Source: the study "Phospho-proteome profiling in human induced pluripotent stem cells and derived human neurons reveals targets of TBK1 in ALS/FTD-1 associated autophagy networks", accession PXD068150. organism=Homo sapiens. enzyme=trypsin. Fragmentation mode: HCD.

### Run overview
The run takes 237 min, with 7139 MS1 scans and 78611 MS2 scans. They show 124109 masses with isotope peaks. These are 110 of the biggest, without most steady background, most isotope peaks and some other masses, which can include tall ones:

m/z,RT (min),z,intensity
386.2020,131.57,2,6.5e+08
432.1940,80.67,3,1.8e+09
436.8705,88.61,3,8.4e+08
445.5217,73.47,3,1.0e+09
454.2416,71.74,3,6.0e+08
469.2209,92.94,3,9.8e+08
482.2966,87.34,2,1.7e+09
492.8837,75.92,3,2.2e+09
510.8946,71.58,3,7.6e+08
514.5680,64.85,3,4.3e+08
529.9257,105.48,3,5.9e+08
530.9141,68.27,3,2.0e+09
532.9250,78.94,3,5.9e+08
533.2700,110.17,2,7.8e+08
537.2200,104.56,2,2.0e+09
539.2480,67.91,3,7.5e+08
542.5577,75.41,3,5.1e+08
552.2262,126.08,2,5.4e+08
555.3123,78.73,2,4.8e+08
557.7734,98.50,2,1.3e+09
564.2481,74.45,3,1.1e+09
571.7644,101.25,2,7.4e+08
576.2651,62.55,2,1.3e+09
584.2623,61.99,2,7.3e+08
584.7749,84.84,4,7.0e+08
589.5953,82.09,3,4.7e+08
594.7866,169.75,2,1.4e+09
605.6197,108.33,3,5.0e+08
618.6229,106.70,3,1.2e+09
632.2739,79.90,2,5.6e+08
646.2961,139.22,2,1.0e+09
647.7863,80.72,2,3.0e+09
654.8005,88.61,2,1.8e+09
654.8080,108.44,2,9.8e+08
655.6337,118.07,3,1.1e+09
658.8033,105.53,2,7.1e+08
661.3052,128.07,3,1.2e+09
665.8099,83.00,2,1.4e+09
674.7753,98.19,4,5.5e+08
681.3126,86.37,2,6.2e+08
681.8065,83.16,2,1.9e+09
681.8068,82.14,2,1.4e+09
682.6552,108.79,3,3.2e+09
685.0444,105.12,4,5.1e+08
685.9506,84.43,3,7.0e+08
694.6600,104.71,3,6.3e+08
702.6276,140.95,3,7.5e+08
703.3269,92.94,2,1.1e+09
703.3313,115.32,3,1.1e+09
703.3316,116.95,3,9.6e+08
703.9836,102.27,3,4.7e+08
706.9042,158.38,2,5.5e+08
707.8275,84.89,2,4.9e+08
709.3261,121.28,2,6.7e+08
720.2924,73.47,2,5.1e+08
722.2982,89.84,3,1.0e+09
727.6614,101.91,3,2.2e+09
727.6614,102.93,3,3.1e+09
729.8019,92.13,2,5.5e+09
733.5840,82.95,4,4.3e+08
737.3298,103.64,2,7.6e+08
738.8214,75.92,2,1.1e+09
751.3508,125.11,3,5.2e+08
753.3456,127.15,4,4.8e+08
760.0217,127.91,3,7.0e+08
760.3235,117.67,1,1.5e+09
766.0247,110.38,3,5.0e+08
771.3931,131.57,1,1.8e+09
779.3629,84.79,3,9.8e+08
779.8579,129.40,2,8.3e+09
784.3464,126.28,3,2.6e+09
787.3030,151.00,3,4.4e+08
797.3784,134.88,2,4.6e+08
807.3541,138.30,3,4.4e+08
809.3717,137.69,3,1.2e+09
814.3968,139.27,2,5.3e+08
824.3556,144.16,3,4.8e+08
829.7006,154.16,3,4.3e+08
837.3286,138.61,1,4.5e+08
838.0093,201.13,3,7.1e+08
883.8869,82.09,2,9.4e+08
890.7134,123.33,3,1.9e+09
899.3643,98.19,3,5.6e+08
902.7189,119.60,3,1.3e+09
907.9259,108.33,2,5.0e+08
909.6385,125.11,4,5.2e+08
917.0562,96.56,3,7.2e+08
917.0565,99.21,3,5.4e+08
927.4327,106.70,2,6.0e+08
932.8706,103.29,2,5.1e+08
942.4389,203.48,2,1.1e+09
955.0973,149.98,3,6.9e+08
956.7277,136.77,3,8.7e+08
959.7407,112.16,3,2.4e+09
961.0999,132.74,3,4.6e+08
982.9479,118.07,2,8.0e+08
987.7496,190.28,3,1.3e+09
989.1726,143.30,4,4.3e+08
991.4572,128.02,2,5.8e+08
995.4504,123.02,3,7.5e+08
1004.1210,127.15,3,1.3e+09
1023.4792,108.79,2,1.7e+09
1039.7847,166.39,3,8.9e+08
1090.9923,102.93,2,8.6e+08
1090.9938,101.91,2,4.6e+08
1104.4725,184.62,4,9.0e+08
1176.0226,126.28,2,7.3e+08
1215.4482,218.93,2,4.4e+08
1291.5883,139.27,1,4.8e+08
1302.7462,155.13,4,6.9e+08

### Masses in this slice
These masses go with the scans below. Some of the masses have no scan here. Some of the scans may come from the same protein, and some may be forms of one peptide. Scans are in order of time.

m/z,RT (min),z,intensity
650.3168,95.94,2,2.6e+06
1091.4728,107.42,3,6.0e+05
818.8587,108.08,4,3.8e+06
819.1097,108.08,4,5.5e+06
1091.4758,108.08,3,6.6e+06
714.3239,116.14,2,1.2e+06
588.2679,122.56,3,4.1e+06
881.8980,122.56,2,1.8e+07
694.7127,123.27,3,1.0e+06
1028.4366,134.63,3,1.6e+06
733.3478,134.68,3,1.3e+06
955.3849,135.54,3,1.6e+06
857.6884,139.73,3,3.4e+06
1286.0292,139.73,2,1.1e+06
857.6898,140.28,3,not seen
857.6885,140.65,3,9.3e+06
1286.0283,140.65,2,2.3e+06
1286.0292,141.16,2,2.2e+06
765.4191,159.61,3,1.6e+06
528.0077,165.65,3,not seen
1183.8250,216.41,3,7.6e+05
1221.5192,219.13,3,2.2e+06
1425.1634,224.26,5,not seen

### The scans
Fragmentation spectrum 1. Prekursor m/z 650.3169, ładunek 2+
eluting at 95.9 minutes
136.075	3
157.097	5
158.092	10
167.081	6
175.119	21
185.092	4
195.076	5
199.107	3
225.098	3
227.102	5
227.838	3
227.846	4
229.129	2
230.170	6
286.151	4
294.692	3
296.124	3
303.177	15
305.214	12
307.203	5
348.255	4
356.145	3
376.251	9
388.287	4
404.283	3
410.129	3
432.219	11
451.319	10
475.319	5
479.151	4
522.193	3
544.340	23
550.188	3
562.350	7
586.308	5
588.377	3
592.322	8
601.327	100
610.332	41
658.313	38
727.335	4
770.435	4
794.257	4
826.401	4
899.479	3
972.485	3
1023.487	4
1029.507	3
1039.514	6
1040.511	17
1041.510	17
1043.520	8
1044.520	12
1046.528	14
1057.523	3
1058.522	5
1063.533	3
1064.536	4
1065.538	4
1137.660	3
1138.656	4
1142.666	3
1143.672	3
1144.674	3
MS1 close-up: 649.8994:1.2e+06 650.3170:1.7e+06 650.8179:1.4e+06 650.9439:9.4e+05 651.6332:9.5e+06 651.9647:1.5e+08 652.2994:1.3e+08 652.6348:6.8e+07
Proposed peptides:
#1 (tmtpro)-AVS(ph)PEEGAR | near certain
Protein: Epidermal growth factor receptor kinase substrate 8-like protein 1 (EPS8L1, Q8TE68)
What each peak is:
mz,ion
175.12,y1
303.18,y3
432.22,y4
658.31,y6
376.25,b1
475.32,b2
158.09,y1-NH3
229.13,y2-NH3
286.15,y3-NH3
727.34,y7-H3PO4
826.40,y8-H3PO4
544.34,b3-H3PO4
770.44,b5-H3PO4
899.48,b6-H3PO4
348.26,a1
601.33,p-H3PO4²⁺
199.11,internal-PE-CO
227.10,internal-PE
356.15,internal-PEE
305.21,whole tag

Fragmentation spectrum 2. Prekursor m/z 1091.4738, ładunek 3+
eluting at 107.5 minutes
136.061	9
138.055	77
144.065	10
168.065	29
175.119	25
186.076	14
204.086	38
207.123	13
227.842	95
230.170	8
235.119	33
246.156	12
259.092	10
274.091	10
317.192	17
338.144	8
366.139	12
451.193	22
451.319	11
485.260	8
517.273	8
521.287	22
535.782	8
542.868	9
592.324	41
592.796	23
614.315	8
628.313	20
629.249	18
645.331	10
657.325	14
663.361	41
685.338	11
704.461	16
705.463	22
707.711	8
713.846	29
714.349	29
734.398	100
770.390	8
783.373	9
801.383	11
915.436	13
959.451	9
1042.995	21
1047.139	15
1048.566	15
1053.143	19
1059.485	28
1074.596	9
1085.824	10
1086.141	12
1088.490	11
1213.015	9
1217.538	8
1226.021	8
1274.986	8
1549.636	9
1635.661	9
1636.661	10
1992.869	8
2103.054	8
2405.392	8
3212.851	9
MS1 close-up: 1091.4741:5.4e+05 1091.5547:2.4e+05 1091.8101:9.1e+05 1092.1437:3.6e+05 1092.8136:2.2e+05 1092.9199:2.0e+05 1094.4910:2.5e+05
Proposed peptides:
#1 (tmtpro)-SEAAAPHTDAGGGLSSDEEEGTSS(ph)QAEAAR | very likely
#2 (tmtpro)-SEAAAPHTDAGGGLSSDEEEGTS(ph)SQAEAAR | long shot
Too few site-determining ions to place the modification firmly.
Protein: DNA repair protein complementing XP-C cells (XPC, Q01831)
What each peak is under the best match:
mz,ion
175.12,y1
246.16,y2
317.19,y3
517.27,y5
645.33,y6
521.29,b2
592.32,b3
663.36,b4
734.40,b5
592.80,b9²⁺
628.31,b10²⁺
685.34,b12²⁺
713.85,b13²⁺
770.39,b14²⁺
714.35,y7-H3PO4
801.38,y8-H3PO4
959.45,y10-H3PO4
1088.49,y11-H3PO4
1217.54,y12-H3PO4
1635.66,y16-H3PO4
451.19,internal-PHTD
1636.66,y16-H3PO4 13C

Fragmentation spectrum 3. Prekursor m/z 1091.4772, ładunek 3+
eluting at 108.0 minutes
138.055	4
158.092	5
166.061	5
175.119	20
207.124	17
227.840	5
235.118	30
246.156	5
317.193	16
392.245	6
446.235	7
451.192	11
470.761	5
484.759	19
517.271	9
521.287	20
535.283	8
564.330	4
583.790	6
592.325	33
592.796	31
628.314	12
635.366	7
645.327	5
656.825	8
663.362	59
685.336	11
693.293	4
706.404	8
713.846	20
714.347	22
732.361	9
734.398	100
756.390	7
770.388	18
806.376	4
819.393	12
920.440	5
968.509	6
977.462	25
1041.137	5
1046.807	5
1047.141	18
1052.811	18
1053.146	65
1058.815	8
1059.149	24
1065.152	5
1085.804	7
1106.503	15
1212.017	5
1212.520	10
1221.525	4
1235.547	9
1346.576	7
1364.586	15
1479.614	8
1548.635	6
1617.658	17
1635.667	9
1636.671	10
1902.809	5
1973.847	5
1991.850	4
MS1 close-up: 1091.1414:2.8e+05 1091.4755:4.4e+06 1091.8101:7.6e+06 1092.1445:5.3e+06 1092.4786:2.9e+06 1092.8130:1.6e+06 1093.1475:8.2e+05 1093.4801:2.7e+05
The same precursor as scan 2. A modification may sit on another residue here, which would move the fragments between the two sites. Shared peaks include scan 2's b12²⁺, b13²⁺, b14²⁺, y1, y2, y3, y5 and y6.
Proposed peptides:
#1 (tmtpro)-SEAAAPHTDAGGGLSS(ph)DEEEGTSSQAEAAR | very likely
#2 (tmtpro)-SEAAAPHTDAGGGLS(ph)SDEEEGTSSQAEAAR | long shot
Too few site-determining ions to place the modification firmly.
Protein: DNA repair protein complementing XP-C cells (XPC, Q01831)
What each peak is under the best match:
mz,ion
175.12,y1
246.16,y2
317.19,y3
446.24,y4
517.27,y5
645.33,y6
732.36,y7
819.39,y8
920.44,y9
977.46,y10
1106.50,y11
1235.55,y12
1364.59,y13
1479.61,y14
392.25,b1
521.29,b2
592.33,b3
663.36,b4
734.40,b5
968.51,b7
484.76,b7²⁺
535.28,b8²⁺
592.80,b9²⁺
628.31,b10²⁺
656.83,b11²⁺
685.34,b12²⁺
713.85,b13²⁺
770.39,b14²⁺
158.09,y1-NH3
714.35,y7-H2O
1346.58,y13-H2O
1548.64,y15-H3PO4
1635.67,y16-H3PO4
583.79,b9-H2O²⁺
564.33,a3
635.37,a4
706.40,a5
1058.82,p-H3PO4³⁺
1085.80,p-NH3³⁺
207.12,internal-PH-CO
235.12,internal-PH
451.19,internal-PHTD
1059.15,p-H3PO4³⁺ 13C
1636.67,y16-H3PO4 13C

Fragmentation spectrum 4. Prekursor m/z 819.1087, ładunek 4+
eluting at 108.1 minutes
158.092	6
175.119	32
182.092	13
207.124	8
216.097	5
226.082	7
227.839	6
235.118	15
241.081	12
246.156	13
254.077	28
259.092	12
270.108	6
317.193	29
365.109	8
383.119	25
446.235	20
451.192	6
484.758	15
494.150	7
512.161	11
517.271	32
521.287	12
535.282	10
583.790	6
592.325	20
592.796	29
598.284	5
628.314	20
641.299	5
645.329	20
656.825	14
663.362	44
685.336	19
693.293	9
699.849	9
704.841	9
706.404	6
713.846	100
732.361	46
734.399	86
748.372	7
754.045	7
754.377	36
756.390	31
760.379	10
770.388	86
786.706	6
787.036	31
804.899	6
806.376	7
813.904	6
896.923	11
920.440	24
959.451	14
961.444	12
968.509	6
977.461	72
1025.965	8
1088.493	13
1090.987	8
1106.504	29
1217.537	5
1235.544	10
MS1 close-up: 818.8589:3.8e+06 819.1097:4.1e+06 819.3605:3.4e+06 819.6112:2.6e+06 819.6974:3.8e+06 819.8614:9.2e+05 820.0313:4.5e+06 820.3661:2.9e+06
Proposed peptides:
#1 (tmtpro)-SEAAAPHTDAGGGLSS(ph)DEEEGTSSQAEAAR at M+1 | likely
#2 (tmtpro)-SEAAAPHTDAGGGLS(ph)SDEEEGTSSQAEAAR at M+1 | long shot
Too few site-determining ions to place the modification firmly.
Protein: DNA repair protein complementing XP-C cells (XPC, Q01831)
What each peak is under the best match:
mz,ion
175.12,y1
246.16,y2
317.19,y3
446.24,y4
517.27,y5
645.33,y6
732.36,y7
920.44,y9
977.46,y10
1106.50,y11
1235.54,y12
521.29,b2
592.33,b3
663.36,b4
734.40,b5
968.51,b7
484.76,b7²⁺
535.28,b8²⁺
592.80,b9²⁺
628.31,b10²⁺
656.83,b11²⁺
685.34,b12²⁺
713.85,b13²⁺
770.39,b14²⁺
813.90,b15²⁺
158.09,y1-NH3
959.45,y10-H2O
1088.49,y11-H2O
1217.54,y12-H2O
583.79,b9-H2O²⁺
704.84,b13-H2O²⁺
804.90,b15-H2O²⁺
706.40,a5
207.12,internal-PH-CO
216.10,internal-SQ
235.12,internal-PH
241.08,internal-EE-H2O
259.09,internal-EE
451.19,internal-PHTD

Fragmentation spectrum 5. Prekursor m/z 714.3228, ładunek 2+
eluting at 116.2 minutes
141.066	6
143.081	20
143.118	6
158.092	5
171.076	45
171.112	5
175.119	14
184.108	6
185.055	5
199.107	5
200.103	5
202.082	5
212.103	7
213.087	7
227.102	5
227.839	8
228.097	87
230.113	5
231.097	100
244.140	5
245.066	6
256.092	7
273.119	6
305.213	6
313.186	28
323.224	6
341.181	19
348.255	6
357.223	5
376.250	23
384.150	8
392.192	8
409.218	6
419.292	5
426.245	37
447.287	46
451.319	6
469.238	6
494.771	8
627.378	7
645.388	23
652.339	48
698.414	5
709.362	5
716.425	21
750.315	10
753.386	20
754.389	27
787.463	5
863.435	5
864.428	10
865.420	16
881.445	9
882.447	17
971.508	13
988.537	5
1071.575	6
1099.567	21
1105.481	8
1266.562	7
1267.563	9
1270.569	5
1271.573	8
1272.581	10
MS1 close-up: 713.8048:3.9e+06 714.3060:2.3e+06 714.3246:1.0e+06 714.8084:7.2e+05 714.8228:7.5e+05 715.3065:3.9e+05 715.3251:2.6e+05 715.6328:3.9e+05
Proposed peptides:
#1 (tmtpro)-AAPTAAS(ph)DQPD | near certain
Protein: Partner of Y14 and mago (PYM1, Q9BRP8)
What each peak is:
mz,ion
231.10,y2
376.25,b1
447.29,b2
645.39,b4
716.43,b5
787.46,b6
213.09,y2-H2O
627.38,b4-H2O
698.41,b5-H2O
971.51,b8-H3PO4
1099.57,b9-H3PO4
348.26,a1
419.29,a2
341.18,internal-APTA
305.21,whole tag

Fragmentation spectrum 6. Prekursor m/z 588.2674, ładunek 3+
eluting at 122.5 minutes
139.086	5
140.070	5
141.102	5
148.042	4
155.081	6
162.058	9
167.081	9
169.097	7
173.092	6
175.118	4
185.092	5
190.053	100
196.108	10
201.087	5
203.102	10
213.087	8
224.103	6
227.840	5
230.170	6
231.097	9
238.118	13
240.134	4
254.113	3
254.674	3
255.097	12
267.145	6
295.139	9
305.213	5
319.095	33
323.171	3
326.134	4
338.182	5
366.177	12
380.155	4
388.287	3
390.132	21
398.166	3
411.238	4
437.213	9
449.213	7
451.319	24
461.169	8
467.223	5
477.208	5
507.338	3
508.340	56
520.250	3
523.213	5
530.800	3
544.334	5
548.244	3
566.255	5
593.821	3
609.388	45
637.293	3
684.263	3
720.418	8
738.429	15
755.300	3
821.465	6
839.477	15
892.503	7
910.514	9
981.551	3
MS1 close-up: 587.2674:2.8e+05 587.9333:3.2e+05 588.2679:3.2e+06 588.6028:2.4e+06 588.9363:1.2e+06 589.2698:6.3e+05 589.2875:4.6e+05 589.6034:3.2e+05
Proposed peptides:
#1 (ac)-M(ox)EAAGS(ph)PAATETGK(tmtpro) | near certain
Protein: Partner of Y14 and mago (PYM1, Q9BRP8)
What each peak is:
mz,ion
451.32,y1
508.34,y2
254.67,y2²⁺
609.39,y3
738.43,y4
839.48,y5
910.51,y6
981.55,y7
190.05,b1
319.10,b2
390.13,b3
461.17,b4
720.42,y4-H2O
821.47,y5-H2O
411.24,y5-H2O²⁺
892.50,y6-H2O
530.80,y8-H2O²⁺
255.10,b2-CH4SO
326.13,b3-CH4SO
684.26,b7-H3PO4
755.30,b8-H3PO4
162.06,a1
141.10,internal-PA-CO
155.08,internal-AT-H2O
169.10,internal-PA
173.09,internal-AT
201.09,internal-EA
203.10,internal-TE-CO
213.09,internal-TE-H2O
231.10,internal-TE
240.13,internal-PAA
305.21,whole tag

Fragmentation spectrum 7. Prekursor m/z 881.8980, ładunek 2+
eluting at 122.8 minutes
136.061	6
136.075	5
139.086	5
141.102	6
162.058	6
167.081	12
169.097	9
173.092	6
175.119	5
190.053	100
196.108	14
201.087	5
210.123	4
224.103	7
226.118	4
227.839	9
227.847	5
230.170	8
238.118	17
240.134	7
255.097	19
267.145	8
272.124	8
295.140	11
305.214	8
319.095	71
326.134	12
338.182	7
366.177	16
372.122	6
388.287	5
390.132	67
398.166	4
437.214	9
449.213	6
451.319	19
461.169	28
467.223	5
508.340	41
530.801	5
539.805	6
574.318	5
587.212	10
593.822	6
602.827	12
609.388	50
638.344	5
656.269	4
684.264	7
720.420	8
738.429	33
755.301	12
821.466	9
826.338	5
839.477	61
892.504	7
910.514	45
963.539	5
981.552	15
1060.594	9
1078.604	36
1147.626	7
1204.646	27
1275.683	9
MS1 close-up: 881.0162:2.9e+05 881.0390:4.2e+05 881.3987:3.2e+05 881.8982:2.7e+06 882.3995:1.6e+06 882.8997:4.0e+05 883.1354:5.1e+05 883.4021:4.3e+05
Same neutral mass as scan 6, in a different charge state and at about the same time. Recurring here: that scan's b4, y1, y2, y3, y4, y5, y6 and y7.
Proposed peptides:
#1 (ac)-M(ox)EAAGS(ph)PAATETGK(tmtpro) | near certain
Protein: Partner of Y14 and mago (PYM1, Q9BRP8)
What each peak is:
mz,ion
451.32,y1
508.34,y2
609.39,y3
738.43,y4
839.48,y5
910.51,y6
981.55,y7
1078.60,y8
539.81,y8²⁺
190.05,b1
319.10,b2
390.13,b3
461.17,b4
720.42,y4-H2O
821.47,y5-H2O
892.50,y6-H2O
963.54,y7-H2O
1060.59,y8-H2O
530.80,y8-H2O²⁺
1147.63,y9-H3PO4
574.32,y9-H3PO4²⁺
1204.65,y10-H3PO4
602.83,y10-H3PO4²⁺
1275.68,y11-H3PO4
638.34,y11-H3PO4²⁺
255.10,b2-CH4SO
326.13,b3-CH4SO
372.12,b3-H2O
587.21,b6-H3PO4
684.26,b7-H3PO4
755.30,b8-H3PO4
826.34,b9-H3PO4
162.06,a1
141.10,internal-PA-CO
169.10,internal-PA
173.09,internal-AT
201.09,internal-EA
240.13,internal-PAA
272.12,internal-EAA
305.21,whole tag

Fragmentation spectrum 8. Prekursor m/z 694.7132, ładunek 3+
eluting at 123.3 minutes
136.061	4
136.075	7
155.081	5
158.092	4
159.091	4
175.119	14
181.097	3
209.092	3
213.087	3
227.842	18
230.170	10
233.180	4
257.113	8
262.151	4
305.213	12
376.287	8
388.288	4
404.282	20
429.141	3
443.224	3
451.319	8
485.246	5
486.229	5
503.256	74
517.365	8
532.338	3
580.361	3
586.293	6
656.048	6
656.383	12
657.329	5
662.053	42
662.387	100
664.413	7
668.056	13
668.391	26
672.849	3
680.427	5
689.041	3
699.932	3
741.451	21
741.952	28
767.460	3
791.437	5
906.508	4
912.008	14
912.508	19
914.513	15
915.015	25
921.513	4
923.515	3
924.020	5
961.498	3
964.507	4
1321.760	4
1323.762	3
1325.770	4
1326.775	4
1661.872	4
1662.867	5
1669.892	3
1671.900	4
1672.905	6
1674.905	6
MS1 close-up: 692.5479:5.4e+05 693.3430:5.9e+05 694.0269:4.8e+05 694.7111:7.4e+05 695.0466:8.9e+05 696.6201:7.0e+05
Proposed peptides:
#1 (tmtpro)-VLYSQK(tmtpro)AT(ph)PGSSR | near certain
Protein: Cell division cycle protein 20 homolog (CDC20, Q12834)
What each peak is:
mz,ion
175.12,y1
262.15,y2
503.26,y5
404.28,b1
517.37,b2
680.43,b3
767.46,b4
664.41,b6²⁺
699.93,b7²⁺
158.09,y1-NH3
485.25,y5-H2O
486.23,y5-NH3
586.29,y6-H3PO4
657.33,y7-H3PO4
741.45,b8-H3PO4²⁺
376.29,a1
662.05,p-H3PO4³⁺
689.04,p-NH3³⁺
136.08,Y immonium
305.21,whole tag
741.95,b8-H3PO4²⁺ 13C

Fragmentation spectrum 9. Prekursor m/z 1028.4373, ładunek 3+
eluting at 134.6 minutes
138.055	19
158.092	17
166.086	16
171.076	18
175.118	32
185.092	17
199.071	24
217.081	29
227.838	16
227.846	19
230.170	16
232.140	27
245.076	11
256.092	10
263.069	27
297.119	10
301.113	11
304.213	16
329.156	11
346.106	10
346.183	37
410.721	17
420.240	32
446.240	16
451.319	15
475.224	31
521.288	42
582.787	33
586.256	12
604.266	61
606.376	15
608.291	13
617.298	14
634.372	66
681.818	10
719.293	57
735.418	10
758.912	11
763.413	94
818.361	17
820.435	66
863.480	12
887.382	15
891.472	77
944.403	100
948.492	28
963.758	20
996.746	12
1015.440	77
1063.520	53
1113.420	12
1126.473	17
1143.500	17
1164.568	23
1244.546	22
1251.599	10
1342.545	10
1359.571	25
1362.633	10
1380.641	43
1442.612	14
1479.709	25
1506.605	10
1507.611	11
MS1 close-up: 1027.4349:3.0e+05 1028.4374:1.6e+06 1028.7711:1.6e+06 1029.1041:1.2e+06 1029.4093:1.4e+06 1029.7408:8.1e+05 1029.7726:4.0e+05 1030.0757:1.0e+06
Proposed peptides:
#1 (tmtpro)-DTLEGAGDTSEVM(ox)DTQAGS(ph)VDEENGR | near certain
Protein: Set1/Ash2 histone methyltransferase complex subunit ASH2 (ASH2L, Q9UBL3)
What each peak is:
mz,ion
175.12,y1
232.14,y2
346.18,y3
475.22,y4
604.27,y5
719.29,y6
818.36,y7
1113.42,y10
420.24,b1
521.29,b2
634.37,b3
763.41,b4
820.44,b5
891.47,b6
948.49,b7
1063.52,b8
1164.57,b9
1251.60,b10
1380.64,b11
1479.71,b12
158.09,y1-NH3
329.16,y3-NH3
586.26,y5-H2O
887.38,y8-H3PO4
944.40,y9-H3PO4
1015.44,y10-H3PO4
1143.50,y11-H3PO4
1244.55,y12-H3PO4
1359.57,y13-H3PO4
1506.61,y14-H3PO4
1362.63,b11-H2O
606.38,a3
735.42,a4
863.48,a6
199.07,internal-DT-H2O
217.08,internal-DT
245.08,internal-DE
263.07,internal-M(ox)D
301.11,internal-ENG
1507.61,y14-H3PO4 13C

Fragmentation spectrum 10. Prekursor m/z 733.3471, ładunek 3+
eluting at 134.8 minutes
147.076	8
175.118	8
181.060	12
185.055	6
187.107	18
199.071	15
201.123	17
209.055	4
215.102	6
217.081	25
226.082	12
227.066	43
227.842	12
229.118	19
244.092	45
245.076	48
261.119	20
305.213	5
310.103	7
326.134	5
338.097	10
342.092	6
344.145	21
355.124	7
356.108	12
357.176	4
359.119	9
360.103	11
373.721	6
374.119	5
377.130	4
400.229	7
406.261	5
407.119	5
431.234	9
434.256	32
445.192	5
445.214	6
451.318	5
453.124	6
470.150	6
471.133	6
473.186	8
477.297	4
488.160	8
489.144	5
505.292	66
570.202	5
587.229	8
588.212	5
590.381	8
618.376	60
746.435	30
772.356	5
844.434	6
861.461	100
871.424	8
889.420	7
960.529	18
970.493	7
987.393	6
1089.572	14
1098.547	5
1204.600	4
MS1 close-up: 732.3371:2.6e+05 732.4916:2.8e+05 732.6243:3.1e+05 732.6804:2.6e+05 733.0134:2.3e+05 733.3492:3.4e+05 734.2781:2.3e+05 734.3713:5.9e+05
Proposed peptides:
#1 (tmtpro)-EET(ph)NEIQVVNEEPQR | very likely
Protein: Golgi membrane protein 1 (GOLM1, Q8NBJ4)
What each peak is:
mz,ion
175.12,y1
400.23,y3
772.36,y6
871.42,y7
970.49,y8
1098.55,y9
434.26,b1
987.39,b5
889.42,b5-H3PO4
406.26,a1
305.21,whole tag

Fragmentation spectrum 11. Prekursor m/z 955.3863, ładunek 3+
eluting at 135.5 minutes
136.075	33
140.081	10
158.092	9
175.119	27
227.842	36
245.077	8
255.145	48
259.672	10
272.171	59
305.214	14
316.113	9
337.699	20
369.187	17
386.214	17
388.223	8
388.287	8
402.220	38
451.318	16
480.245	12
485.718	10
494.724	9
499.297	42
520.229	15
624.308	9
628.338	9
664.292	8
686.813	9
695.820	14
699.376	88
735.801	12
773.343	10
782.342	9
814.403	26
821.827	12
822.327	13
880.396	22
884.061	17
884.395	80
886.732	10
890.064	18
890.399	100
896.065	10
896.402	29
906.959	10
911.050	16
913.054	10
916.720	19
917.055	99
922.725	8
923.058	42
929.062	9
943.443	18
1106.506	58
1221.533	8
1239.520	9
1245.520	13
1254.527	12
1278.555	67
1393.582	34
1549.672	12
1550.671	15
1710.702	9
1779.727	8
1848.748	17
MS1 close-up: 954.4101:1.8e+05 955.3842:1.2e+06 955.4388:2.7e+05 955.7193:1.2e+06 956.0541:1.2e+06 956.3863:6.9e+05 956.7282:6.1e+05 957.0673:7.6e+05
Proposed peptides:
#1 (tmtpro)-GRSS(ph)ES(ph)SC(cam)GVDGDYEDAELNPR | toss-up
#2 (tmtpro)-GRSS(ph)ESS(ph)C(cam)GVDGDYEDAELNPR | long shot
#3 (tmtpro)-GRS(ph)SES(ph)SC(cam)GVDGDYEDAELNPR | long shot
#4 (tmtpro)-GRS(ph)SESS(ph)C(cam)GVDGDYEDAELNPR | long shot
Too few site-determining ions to place the modification firmly.
Protein: Breakpoint cluster region protein (BCR, P11274)
What each peak is under the best match:
mz,ion
175.12,y1
272.17,y2
386.21,y3
499.30,y4
628.34,y5
699.38,y6
814.40,y7
943.44,y8
1106.51,y9
1221.53,y10
1278.56,y11
1393.58,y12
1549.67,y14
259.67,b2²⁺
158.09,y1-NH3
255.15,y2-NH3
369.19,y3-NH3
337.70,b4-H3PO4²⁺
402.22,b5-H3PO4²⁺
485.72,b6-H3PO4²⁺
922.73,p-H3PO4³⁺
245.08,internal-ED
316.11,internal-EDA
136.08,Y immonium
305.21,whole tag
1550.67,y14 13C

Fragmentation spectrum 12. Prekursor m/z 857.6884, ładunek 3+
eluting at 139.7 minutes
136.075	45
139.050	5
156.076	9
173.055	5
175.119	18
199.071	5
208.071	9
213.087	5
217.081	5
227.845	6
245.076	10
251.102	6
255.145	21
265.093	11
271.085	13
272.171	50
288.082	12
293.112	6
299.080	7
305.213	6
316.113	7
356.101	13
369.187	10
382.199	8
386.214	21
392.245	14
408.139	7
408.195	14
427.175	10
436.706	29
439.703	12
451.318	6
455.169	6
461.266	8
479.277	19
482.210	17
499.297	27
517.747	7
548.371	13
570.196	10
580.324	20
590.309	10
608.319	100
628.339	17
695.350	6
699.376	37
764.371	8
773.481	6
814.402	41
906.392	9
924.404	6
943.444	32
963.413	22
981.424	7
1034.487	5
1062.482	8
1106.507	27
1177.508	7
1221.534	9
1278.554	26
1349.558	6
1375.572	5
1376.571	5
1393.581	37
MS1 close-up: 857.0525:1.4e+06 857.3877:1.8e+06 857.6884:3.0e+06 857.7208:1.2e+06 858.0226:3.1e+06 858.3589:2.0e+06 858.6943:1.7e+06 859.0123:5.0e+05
Proposed peptides:
#1 (tmtpro)-SSESS(ph)C(cam)GVDGDYEDAELNPR | very likely
Protein: Breakpoint cluster region protein (BCR, P11274)
What each peak is:
mz,ion
175.12,y1
272.17,y2
386.21,y3
499.30,y4
628.34,y5
699.38,y6
814.40,y7
943.44,y8
1106.51,y9
1221.53,y10
1278.55,y11
1393.58,y12
392.25,b1
479.28,b2
608.32,b3
695.35,b4
255.15,y2-NH3
369.19,y3-NH3
1375.57,y12-H2O
461.27,b2-H2O
590.31,b3-H2O
764.37,b5-H3PO4
924.40,b6-H3PO4
981.42,b7-H3PO4
580.32,a3
173.06,internal-DG
199.07,internal-SE-H2O
217.08,internal-SE
245.08,internal-ED
288.08,internal-DGD
293.11,internal-YE
316.11,internal-EDA
408.14,internal-DYE
136.08,Y immonium
305.21,whole tag
1376.57,y12-H2O 13C

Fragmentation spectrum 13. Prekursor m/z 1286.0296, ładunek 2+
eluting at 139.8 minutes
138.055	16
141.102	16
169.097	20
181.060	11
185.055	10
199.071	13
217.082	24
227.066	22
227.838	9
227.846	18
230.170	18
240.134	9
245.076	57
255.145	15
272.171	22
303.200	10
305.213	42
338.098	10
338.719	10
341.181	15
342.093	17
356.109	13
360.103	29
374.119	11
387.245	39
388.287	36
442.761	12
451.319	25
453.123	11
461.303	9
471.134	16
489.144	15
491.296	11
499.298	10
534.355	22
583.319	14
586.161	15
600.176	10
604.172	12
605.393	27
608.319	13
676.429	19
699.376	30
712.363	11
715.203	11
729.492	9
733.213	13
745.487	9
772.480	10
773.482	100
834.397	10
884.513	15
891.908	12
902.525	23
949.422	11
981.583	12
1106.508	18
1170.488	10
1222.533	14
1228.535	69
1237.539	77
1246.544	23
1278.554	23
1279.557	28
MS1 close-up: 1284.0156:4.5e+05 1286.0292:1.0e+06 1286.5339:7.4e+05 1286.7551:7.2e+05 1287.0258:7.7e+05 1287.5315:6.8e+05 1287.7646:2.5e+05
The same neutral mass as scan 12, in a different charge state and at about the same time. A modification may sit on another residue here, which would move the fragments between the two sites. The peaks in common include that scan's b3, y2, y4, y6, y9 and y11.
Proposed peptides:
#1 (tmtpro)-SSES(ph)SC(cam)GVDGDYEDAELNPR | toss-up
#2 (tmtpro)-SSESS(ph)C(cam)GVDGDYEDAELNPR | long shot
Too few site-determining ions to place the modification firmly.
Protein: Breakpoint cluster region protein (BCR, P11274)
What each peak is under the best match:
mz,ion
272.17,y2
499.30,y4
699.38,y6
1106.51,y9
1278.55,y11
608.32,b3
255.15,y2-NH3
305.21,whole tag
1279.56,y11 13C

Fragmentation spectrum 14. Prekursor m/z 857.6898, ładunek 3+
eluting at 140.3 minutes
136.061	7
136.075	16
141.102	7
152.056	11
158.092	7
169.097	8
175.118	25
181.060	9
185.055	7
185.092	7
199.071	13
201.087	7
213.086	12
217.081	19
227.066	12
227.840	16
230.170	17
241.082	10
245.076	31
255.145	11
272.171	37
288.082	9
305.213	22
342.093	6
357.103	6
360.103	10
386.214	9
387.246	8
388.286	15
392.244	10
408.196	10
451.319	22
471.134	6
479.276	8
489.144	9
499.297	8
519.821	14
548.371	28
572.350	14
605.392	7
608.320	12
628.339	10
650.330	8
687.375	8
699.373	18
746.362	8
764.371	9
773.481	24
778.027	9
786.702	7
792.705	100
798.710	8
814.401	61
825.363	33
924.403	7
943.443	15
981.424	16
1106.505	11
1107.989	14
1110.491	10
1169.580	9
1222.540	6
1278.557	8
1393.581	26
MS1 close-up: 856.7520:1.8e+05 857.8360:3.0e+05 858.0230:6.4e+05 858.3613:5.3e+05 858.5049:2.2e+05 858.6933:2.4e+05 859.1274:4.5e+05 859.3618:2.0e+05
The same precursor as scan 12. A modification may sit on another residue here, which would move the fragments between the two sites. Recurring here: that scan's y4, y5, y6, y7, y8, y9, y11 and y12.
Proposed peptides:
#1 (tmtpro)-SSES(ph)SC(cam)GVDGDYEDAELNPR | likely
#2 (tmtpro)-SSESS(ph)C(cam)GVDGDYEDAELNPR | long shot
Too few site-determining ions to place the modification firmly.
Protein: Breakpoint cluster region protein (BCR, P11274)
What each peak is under the best match:
mz,ion
175.12,y1
272.17,y2
386.21,y3
499.30,y4
628.34,y5
699.37,y6
814.40,y7
943.44,y8
1106.51,y9
1278.56,y11
1393.58,y12
392.24,b1
479.28,b2
608.32,b3
158.09,y1-NH3
255.15,y2-NH3
764.37,b5-H3PO4
924.40,b6-H3PO4
981.42,b7-H3PO4
288.08,internal-DGD
136.08,Y immonium
305.21,whole tag

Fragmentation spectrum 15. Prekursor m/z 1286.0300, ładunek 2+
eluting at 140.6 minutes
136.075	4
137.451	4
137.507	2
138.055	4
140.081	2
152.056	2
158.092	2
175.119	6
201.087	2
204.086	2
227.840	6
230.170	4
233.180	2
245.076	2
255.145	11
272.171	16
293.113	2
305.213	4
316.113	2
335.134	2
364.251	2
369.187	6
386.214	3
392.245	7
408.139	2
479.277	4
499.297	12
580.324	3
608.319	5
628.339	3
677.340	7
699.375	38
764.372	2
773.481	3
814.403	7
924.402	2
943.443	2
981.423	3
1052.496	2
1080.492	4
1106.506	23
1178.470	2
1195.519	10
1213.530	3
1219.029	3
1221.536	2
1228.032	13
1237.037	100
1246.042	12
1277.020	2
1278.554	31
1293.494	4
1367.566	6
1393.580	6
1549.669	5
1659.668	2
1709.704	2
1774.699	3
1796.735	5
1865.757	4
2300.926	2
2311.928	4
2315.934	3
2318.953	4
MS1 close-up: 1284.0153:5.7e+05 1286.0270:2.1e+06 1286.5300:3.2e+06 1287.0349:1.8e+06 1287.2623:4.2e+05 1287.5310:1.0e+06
Same neutral mass as scan 12, at another charge. A modification may sit on another residue here, which would move the fragments between the two sites. Recurring here: scan 12's y5, y6, y7, y8, y9, y10, y11 and y12.
Proposed peptides:
#1 (tmtpro)-SSES(ph)SC(cam)GVDGDYEDAELNPR | near certain
Protein: Breakpoint cluster region protein (BCR, P11274)
What each peak is:
mz,ion
175.12,y1
272.17,y2
386.21,y3
499.30,y4
628.34,y5
699.38,y6
814.40,y7
943.44,y8
1106.51,y9
1221.54,y10
1278.55,y11
1393.58,y12
1549.67,y14
1709.70,y15
1796.74,y16
392.25,b1
479.28,b2
608.32,b3
1178.47,b8
1293.49,b9
158.09,y1-NH3
255.15,y2-NH3
369.19,y3-NH3
1865.76,y17-H3PO4
677.34,b4-H3PO4
764.37,b5-H3PO4
924.40,b6-H3PO4
981.42,b7-H3PO4
1080.49,b8-H3PO4
1195.52,b9-H3PO4
1367.57,b11-H3PO4
1659.67,b13-H3PO4
1774.70,b14-H3PO4
364.25,a1
580.32,a3
1237.04,p-H3PO4²⁺
1277.02,p-H2O²⁺
201.09,internal-AE
245.08,internal-ED
293.11,internal-YE
316.11,internal-EDA
408.14,internal-DYE
136.08,Y immonium
305.21,whole tag

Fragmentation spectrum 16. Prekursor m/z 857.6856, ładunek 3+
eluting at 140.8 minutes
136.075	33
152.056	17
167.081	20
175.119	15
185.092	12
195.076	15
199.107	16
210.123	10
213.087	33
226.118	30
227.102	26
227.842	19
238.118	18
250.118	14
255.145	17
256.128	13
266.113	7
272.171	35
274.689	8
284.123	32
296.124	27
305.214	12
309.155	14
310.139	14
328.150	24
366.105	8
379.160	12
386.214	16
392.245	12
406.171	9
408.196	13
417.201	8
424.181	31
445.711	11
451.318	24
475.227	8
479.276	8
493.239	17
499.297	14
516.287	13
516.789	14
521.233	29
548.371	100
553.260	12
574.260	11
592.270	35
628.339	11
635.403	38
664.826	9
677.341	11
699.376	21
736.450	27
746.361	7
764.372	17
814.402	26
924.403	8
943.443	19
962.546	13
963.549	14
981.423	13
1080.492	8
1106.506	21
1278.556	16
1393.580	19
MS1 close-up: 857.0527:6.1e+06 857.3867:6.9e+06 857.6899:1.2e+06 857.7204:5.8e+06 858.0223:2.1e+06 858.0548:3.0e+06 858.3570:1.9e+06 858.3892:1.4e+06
The same precursor as scan 12. A modification may sit on another residue here, which would move the fragments between the two sites. The peaks in common include scan 12's y4, y5, y6, y7, y8, y9, y11 and y12.
Proposed peptides:
#1 (tmtpro)-SSES(ph)SC(cam)GVDGDYEDAELNPR | likely
#2 (tmtpro)-SSESS(ph)C(cam)GVDGDYEDAELNPR | long shot
Too few site-determining ions to place the modification firmly.
Protein: Breakpoint cluster region protein (BCR, P11274)
What each peak is under the best match:
mz,ion
175.12,y1
272.17,y2
386.21,y3
499.30,y4
628.34,y5
699.38,y6
814.40,y7
943.44,y8
1106.51,y9
1278.56,y11
1393.58,y12
392.25,b1
479.28,b2
255.15,y2-NH3
677.34,b4-H3PO4
764.37,b5-H3PO4
924.40,b6-H3PO4
981.42,b7-H3PO4
1080.49,b8-H3PO4
136.08,Y immonium
305.21,whole tag

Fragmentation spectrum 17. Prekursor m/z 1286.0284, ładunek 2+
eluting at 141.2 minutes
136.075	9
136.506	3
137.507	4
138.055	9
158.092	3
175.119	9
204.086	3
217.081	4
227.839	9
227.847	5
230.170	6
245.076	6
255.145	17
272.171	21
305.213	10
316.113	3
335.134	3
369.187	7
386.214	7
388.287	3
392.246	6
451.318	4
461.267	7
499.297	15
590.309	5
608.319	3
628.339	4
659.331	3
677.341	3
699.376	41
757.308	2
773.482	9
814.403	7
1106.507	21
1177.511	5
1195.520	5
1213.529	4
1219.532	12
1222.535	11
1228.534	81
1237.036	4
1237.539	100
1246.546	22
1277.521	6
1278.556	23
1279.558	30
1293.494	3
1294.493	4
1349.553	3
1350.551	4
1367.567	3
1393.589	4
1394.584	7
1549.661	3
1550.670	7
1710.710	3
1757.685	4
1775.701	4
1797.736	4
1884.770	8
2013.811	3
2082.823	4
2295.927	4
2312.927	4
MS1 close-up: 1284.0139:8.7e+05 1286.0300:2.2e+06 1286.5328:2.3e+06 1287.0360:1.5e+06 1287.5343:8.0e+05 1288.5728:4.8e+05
Proposed peptides:
#1 (tmtpro)-SSES(ph)SC(cam)GVDGDYEDAELNPR | toss-up
#2 (tmtpro)-SS(ph)ESSC(cam)GVDGDYEDAELNPR | toss-up
#3 (tmtpro)-SSESS(ph)C(cam)GVDGDYEDAELNPR | long shot
Too few site-determining ions to place the modification firmly.
Protein: Breakpoint cluster region protein (BCR, P11274)
What each peak is under the best match:
mz,ion
175.12,y1
272.17,y2
386.21,y3
499.30,y4
628.34,y5
699.38,y6
814.40,y7
1106.51,y9
1278.56,y11
1393.59,y12
1549.66,y14
392.25,b1
608.32,b3
1293.49,b9
158.09,y1-NH3
255.15,y2-NH3
369.19,y3-NH3
461.27,b2-H2O
590.31,b3-H2O
677.34,b4-H3PO4
757.31,b4-H2O
1195.52,b9-H3PO4
1367.57,b11-H3PO4
1237.04,p-H3PO4²⁺
1277.52,p-NH3²⁺
316.11,internal-EDA
136.08,Y immonium
305.21,whole tag
1279.56,y11 13C
1294.49,b9 13C
1394.58,y12 13C

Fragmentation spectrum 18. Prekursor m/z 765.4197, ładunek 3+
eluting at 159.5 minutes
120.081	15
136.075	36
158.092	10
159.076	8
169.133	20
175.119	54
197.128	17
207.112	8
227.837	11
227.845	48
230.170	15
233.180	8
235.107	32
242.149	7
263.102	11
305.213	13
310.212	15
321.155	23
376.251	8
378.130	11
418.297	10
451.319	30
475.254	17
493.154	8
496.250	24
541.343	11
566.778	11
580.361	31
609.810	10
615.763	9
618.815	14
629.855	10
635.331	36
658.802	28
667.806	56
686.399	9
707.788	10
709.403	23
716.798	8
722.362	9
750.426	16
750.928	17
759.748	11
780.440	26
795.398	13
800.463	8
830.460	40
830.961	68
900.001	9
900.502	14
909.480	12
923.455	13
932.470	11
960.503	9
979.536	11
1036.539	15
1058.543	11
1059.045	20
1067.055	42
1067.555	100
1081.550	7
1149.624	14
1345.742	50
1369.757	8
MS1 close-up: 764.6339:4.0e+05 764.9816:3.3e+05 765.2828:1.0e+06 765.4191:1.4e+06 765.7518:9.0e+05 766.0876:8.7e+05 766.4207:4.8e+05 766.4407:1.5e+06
Proposed peptides:
#1 (tmtpro)-ASGDSARPVLLQVAESAYR | near certain
Protein: Electrogenic aspartate/glutamate antiporter SLC25A13, mitochondrial (SLC25A13, Q9UJS0)
What each peak is:
mz,ion
175.12,y1
496.25,y4
795.40,y7
923.46,y8
1036.54,y9
1149.62,y10
1345.74,y12
830.46,y15²⁺
376.25,b1
635.33,b4
722.36,b5
475.25,b7²⁺
629.86,b10²⁺
686.40,b11²⁺
750.43,b12²⁺
900.00,b15²⁺
158.09,y1-NH3
321.16,y2-NH3
932.47,b7-NH3
759.75,p-NH3³⁺
310.21,internal-PVL
136.08,Y immonium
305.21,whole tag
750.93,b12²⁺ 13C
830.96,y15²⁺ 13C
900.50,b15²⁺ 13C

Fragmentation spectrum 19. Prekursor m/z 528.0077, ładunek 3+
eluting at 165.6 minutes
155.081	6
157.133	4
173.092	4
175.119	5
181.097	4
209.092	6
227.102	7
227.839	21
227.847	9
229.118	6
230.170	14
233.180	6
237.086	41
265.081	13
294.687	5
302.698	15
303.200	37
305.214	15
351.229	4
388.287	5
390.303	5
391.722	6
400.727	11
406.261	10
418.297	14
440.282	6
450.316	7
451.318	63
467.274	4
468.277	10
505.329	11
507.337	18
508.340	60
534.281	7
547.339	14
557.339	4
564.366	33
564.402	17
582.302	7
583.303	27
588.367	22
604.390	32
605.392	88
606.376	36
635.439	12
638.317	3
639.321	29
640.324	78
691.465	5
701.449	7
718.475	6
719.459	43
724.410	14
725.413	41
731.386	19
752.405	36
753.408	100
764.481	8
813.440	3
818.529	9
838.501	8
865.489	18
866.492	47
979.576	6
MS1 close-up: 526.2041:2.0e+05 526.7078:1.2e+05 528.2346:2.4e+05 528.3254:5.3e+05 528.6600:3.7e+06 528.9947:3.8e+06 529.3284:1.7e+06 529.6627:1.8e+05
Proposed peptides:
#1 (tmtpro)-TVTLVEAIK(tmtpro) | near certain
Protein: Helicase MOV-10 (MOV10, Q9HCE1)
What each peak is:
mz,ion
451.32,y1
564.40,y2
635.44,y3
764.48,y4
406.26,b1
505.33,b2
606.38,b3
719.46,b4
818.53,b5
588.37,b3-H2O
701.45,b4-H2O
691.47,a4
305.21,whole tag
Probable co-eluting peptide: (tmtpro)-YDGIILPGK(tmtpro)/3 at m/z 528.66, with y2 508.34, b2 583.30, y3 605.39, b3 640.32, y4 718.48, b4 753.41, b5 866.49, b6 979.58

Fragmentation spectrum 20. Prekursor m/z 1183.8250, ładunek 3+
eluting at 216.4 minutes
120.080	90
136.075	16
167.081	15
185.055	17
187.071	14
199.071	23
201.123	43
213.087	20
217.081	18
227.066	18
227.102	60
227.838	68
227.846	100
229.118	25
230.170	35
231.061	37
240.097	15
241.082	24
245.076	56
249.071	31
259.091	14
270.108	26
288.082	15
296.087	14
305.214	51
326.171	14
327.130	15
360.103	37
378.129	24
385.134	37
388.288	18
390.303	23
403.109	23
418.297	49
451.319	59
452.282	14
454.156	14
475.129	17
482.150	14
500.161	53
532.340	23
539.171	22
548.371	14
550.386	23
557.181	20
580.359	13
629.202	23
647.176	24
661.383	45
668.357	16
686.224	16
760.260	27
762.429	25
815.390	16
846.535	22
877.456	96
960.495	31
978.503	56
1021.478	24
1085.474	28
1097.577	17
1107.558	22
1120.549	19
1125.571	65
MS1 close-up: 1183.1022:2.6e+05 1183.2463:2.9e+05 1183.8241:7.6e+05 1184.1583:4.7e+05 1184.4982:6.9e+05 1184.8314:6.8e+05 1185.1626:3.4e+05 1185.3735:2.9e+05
Proposed peptides:
#1 (tmtpro)-INETDTFGPGDDDEIQFDDIGDDDEDIDD | very likely
Protein: Eukaryotic translation initiation factor 1A, Y-chromosomal (EIF1AY, O14602) (or a close relative)
What each peak is:
mz,ion
249.07,y2
418.30,b1
532.34,b2
661.38,b3
762.43,b4
877.46,b5
978.50,b6
1125.57,b7
231.06,y2-H2O
960.50,b6-H2O
1107.56,b7-H2O
390.30,a1
1097.58,a7
270.11,internal-PGD
288.08,internal-GDD
327.13,internal-GPGD
360.10,internal-DDE
378.13,internal-FDD
385.13,internal-PGDD
403.11,internal-GDDD
475.13,internal-DDDE
500.16,internal-PGDDD
629.20,internal-PGDDDE
120.08,F immonium
305.21,whole tag

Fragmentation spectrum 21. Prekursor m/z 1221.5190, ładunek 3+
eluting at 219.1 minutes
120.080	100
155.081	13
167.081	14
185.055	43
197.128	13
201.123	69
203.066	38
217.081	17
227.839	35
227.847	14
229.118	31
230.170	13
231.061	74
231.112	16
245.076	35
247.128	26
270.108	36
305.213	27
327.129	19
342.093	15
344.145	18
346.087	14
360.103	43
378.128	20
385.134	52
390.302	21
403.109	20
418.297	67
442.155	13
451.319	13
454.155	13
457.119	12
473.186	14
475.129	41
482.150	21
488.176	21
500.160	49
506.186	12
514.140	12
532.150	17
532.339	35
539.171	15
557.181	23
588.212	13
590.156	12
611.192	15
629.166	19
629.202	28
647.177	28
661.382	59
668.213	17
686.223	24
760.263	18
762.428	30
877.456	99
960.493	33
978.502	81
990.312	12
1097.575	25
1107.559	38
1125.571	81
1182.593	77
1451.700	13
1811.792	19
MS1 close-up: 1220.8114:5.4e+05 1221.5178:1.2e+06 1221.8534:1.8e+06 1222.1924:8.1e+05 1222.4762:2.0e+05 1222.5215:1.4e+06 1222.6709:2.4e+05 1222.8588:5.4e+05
Against scan 20, the neutral mass is about 113.08 Da heavier. Shared peaks include that scan's b1, b2, b3, b4, b5, b6 and b7.
Proposed peptides:
#1 (tmtpro)-INETDTFGPGDDDEIQFDDIGDDDEDIDDI | very likely
Protein: Eukaryotic translation initiation factor 1A, Y-chromosomal (EIF1AY, O14602) (or a close relative)
What each peak is:
mz,ion
247.13,y2
418.30,b1
532.34,b2
661.38,b3
762.43,b4
877.46,b5
978.50,b6
1125.57,b7
1182.59,b8
1451.70,b11
229.12,y2-H2O
344.15,y3-H2O
960.49,b6-H2O
1107.56,b7-H2O
390.30,a1
1097.58,a7
155.08,internal-GP
203.07,internal-DD-CO
217.08,internal-TD
231.06,internal-DD
245.08,internal-DE
270.11,internal-PGD
327.13,internal-GPGD
342.09,internal-DDE-H2O
346.09,internal-DDD
360.10,internal-DDE
378.13,internal-FDD
385.13,internal-PGDD
403.11,internal-GDDD
473.19,internal-DDEI
475.13,internal-DDDE
500.16,internal-PGDDD
506.19,internal-QFDD
629.20,internal-PGDDDE
120.08,F immonium
305.21,whole tag

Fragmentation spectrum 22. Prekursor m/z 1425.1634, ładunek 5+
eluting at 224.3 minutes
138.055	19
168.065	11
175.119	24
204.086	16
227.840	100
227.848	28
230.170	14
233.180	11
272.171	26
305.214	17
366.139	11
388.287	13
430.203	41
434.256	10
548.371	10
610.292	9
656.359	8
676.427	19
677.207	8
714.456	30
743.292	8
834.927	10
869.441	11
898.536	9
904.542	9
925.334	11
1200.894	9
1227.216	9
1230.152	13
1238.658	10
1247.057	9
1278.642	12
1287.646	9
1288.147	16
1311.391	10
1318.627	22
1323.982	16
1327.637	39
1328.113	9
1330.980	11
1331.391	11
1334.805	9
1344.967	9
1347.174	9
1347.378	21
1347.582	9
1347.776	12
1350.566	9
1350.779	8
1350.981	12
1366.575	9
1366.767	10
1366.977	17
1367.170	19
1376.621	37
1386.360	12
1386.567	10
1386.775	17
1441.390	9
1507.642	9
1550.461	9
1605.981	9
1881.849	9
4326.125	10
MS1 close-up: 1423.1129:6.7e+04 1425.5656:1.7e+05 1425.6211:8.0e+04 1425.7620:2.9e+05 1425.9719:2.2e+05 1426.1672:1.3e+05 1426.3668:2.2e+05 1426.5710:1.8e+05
Proposed peptides: no confident match

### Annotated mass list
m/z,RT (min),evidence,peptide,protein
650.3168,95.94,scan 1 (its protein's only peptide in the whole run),(tmtpro)-AVS(ph)PEEGAR,EPS8L1 (rests on one peptide)
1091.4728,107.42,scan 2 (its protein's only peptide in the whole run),(tmtpro)-SEAAAPHTDAGGGLSSDEEEGTSS(ph)QAEAAR (site uncertain),XPC (rests on one peptide)
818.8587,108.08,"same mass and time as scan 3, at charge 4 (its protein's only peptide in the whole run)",(tmtpro)-SEAAAPHTDAGGGLSS(ph)DEEEGTSSQAEAAR (site uncertain),XPC (rests on one peptide)
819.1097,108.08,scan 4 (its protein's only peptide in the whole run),(tmtpro)-SEAAAPHTDAGGGLSS(ph)DEEEGTSSQAEAAR at M+1 (site uncertain),XPC (rests on one peptide)
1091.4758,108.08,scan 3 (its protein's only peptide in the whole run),(tmtpro)-SEAAAPHTDAGGGLSS(ph)DEEEGTSSQAEAAR (site uncertain),XPC (rests on one peptide)
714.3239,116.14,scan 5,(tmtpro)-AAPTAAS(ph)DQPD,PYM1
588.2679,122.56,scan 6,(ac)-M(ox)EAAGS(ph)PAATETGK(tmtpro),PYM1
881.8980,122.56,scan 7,(ac)-M(ox)EAAGS(ph)PAATETGK(tmtpro),PYM1
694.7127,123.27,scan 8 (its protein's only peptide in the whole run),(tmtpro)-VLYSQK(tmtpro)AT(ph)PGSSR,CDC20 (rests on one peptide)
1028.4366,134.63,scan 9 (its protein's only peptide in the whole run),(tmtpro)-DTLEGAGDTSEVM(ox)DTQAGS(ph)VDEENGR,ASH2L (rests on one peptide)
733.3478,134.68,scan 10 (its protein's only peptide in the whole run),(tmtpro)-EET(ph)NEIQVVNEEPQR,GOLM1 (rests on one peptide)
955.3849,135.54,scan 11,(tmtpro)-GRSS(ph)ES(ph)SC(cam)GVDGDYEDAELNPR (site uncertain),BCR
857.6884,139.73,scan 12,(tmtpro)-SSESS(ph)C(cam)GVDGDYEDAELNPR,BCR
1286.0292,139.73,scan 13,(tmtpro)-SSES(ph)SC(cam)GVDGDYEDAELNPR (site uncertain),BCR
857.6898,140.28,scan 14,(tmtpro)-SSES(ph)SC(cam)GVDGDYEDAELNPR (site uncertain),BCR
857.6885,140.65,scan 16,(tmtpro)-SSES(ph)SC(cam)GVDGDYEDAELNPR (site uncertain),BCR
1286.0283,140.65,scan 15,(tmtpro)-SSES(ph)SC(cam)GVDGDYEDAELNPR,BCR
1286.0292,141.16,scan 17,(tmtpro)-SSES(ph)SC(cam)GVDGDYEDAELNPR (site uncertain),BCR
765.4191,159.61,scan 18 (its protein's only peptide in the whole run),(tmtpro)-ASGDSARPVLLQVAESAYR,SLC25A13 (rests on one peptide)
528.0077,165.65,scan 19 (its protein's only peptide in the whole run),(tmtpro)-TVTLVEAIK(tmtpro),MOV10 (rests on one peptide)
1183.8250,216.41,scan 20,(tmtpro)-INETDTFGPGDDDEIQFDDIGDDDEDIDD,EIF1AY (or a close relative)
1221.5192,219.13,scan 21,(tmtpro)-INETDTFGPGDDDEIQFDDIGDDDEDIDDI,EIF1AY (or a close relative)
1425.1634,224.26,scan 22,unknown,-

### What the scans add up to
- Scans 5, 6 and 7: 2 peptides of Partner of Y14 and mago (PYM1, Q9BRP8). These scans cover residues 1-14 and 133-143 of its 204 residues.
- Scans 11, 12, 13, 14, 15, 16 and 17: 2 peptides of Breakpoint cluster region protein (BCR, P11274). These scans cover residues 233-254 of its 1271 residues.
- Scans 20 and 21: 2 peptides of Eukaryotic translation initiation factor 1A, Y-chromosomal (EIF1AY, O14602). These scans cover residues 115-144 of its 144 residues. Each could also come from a close relative.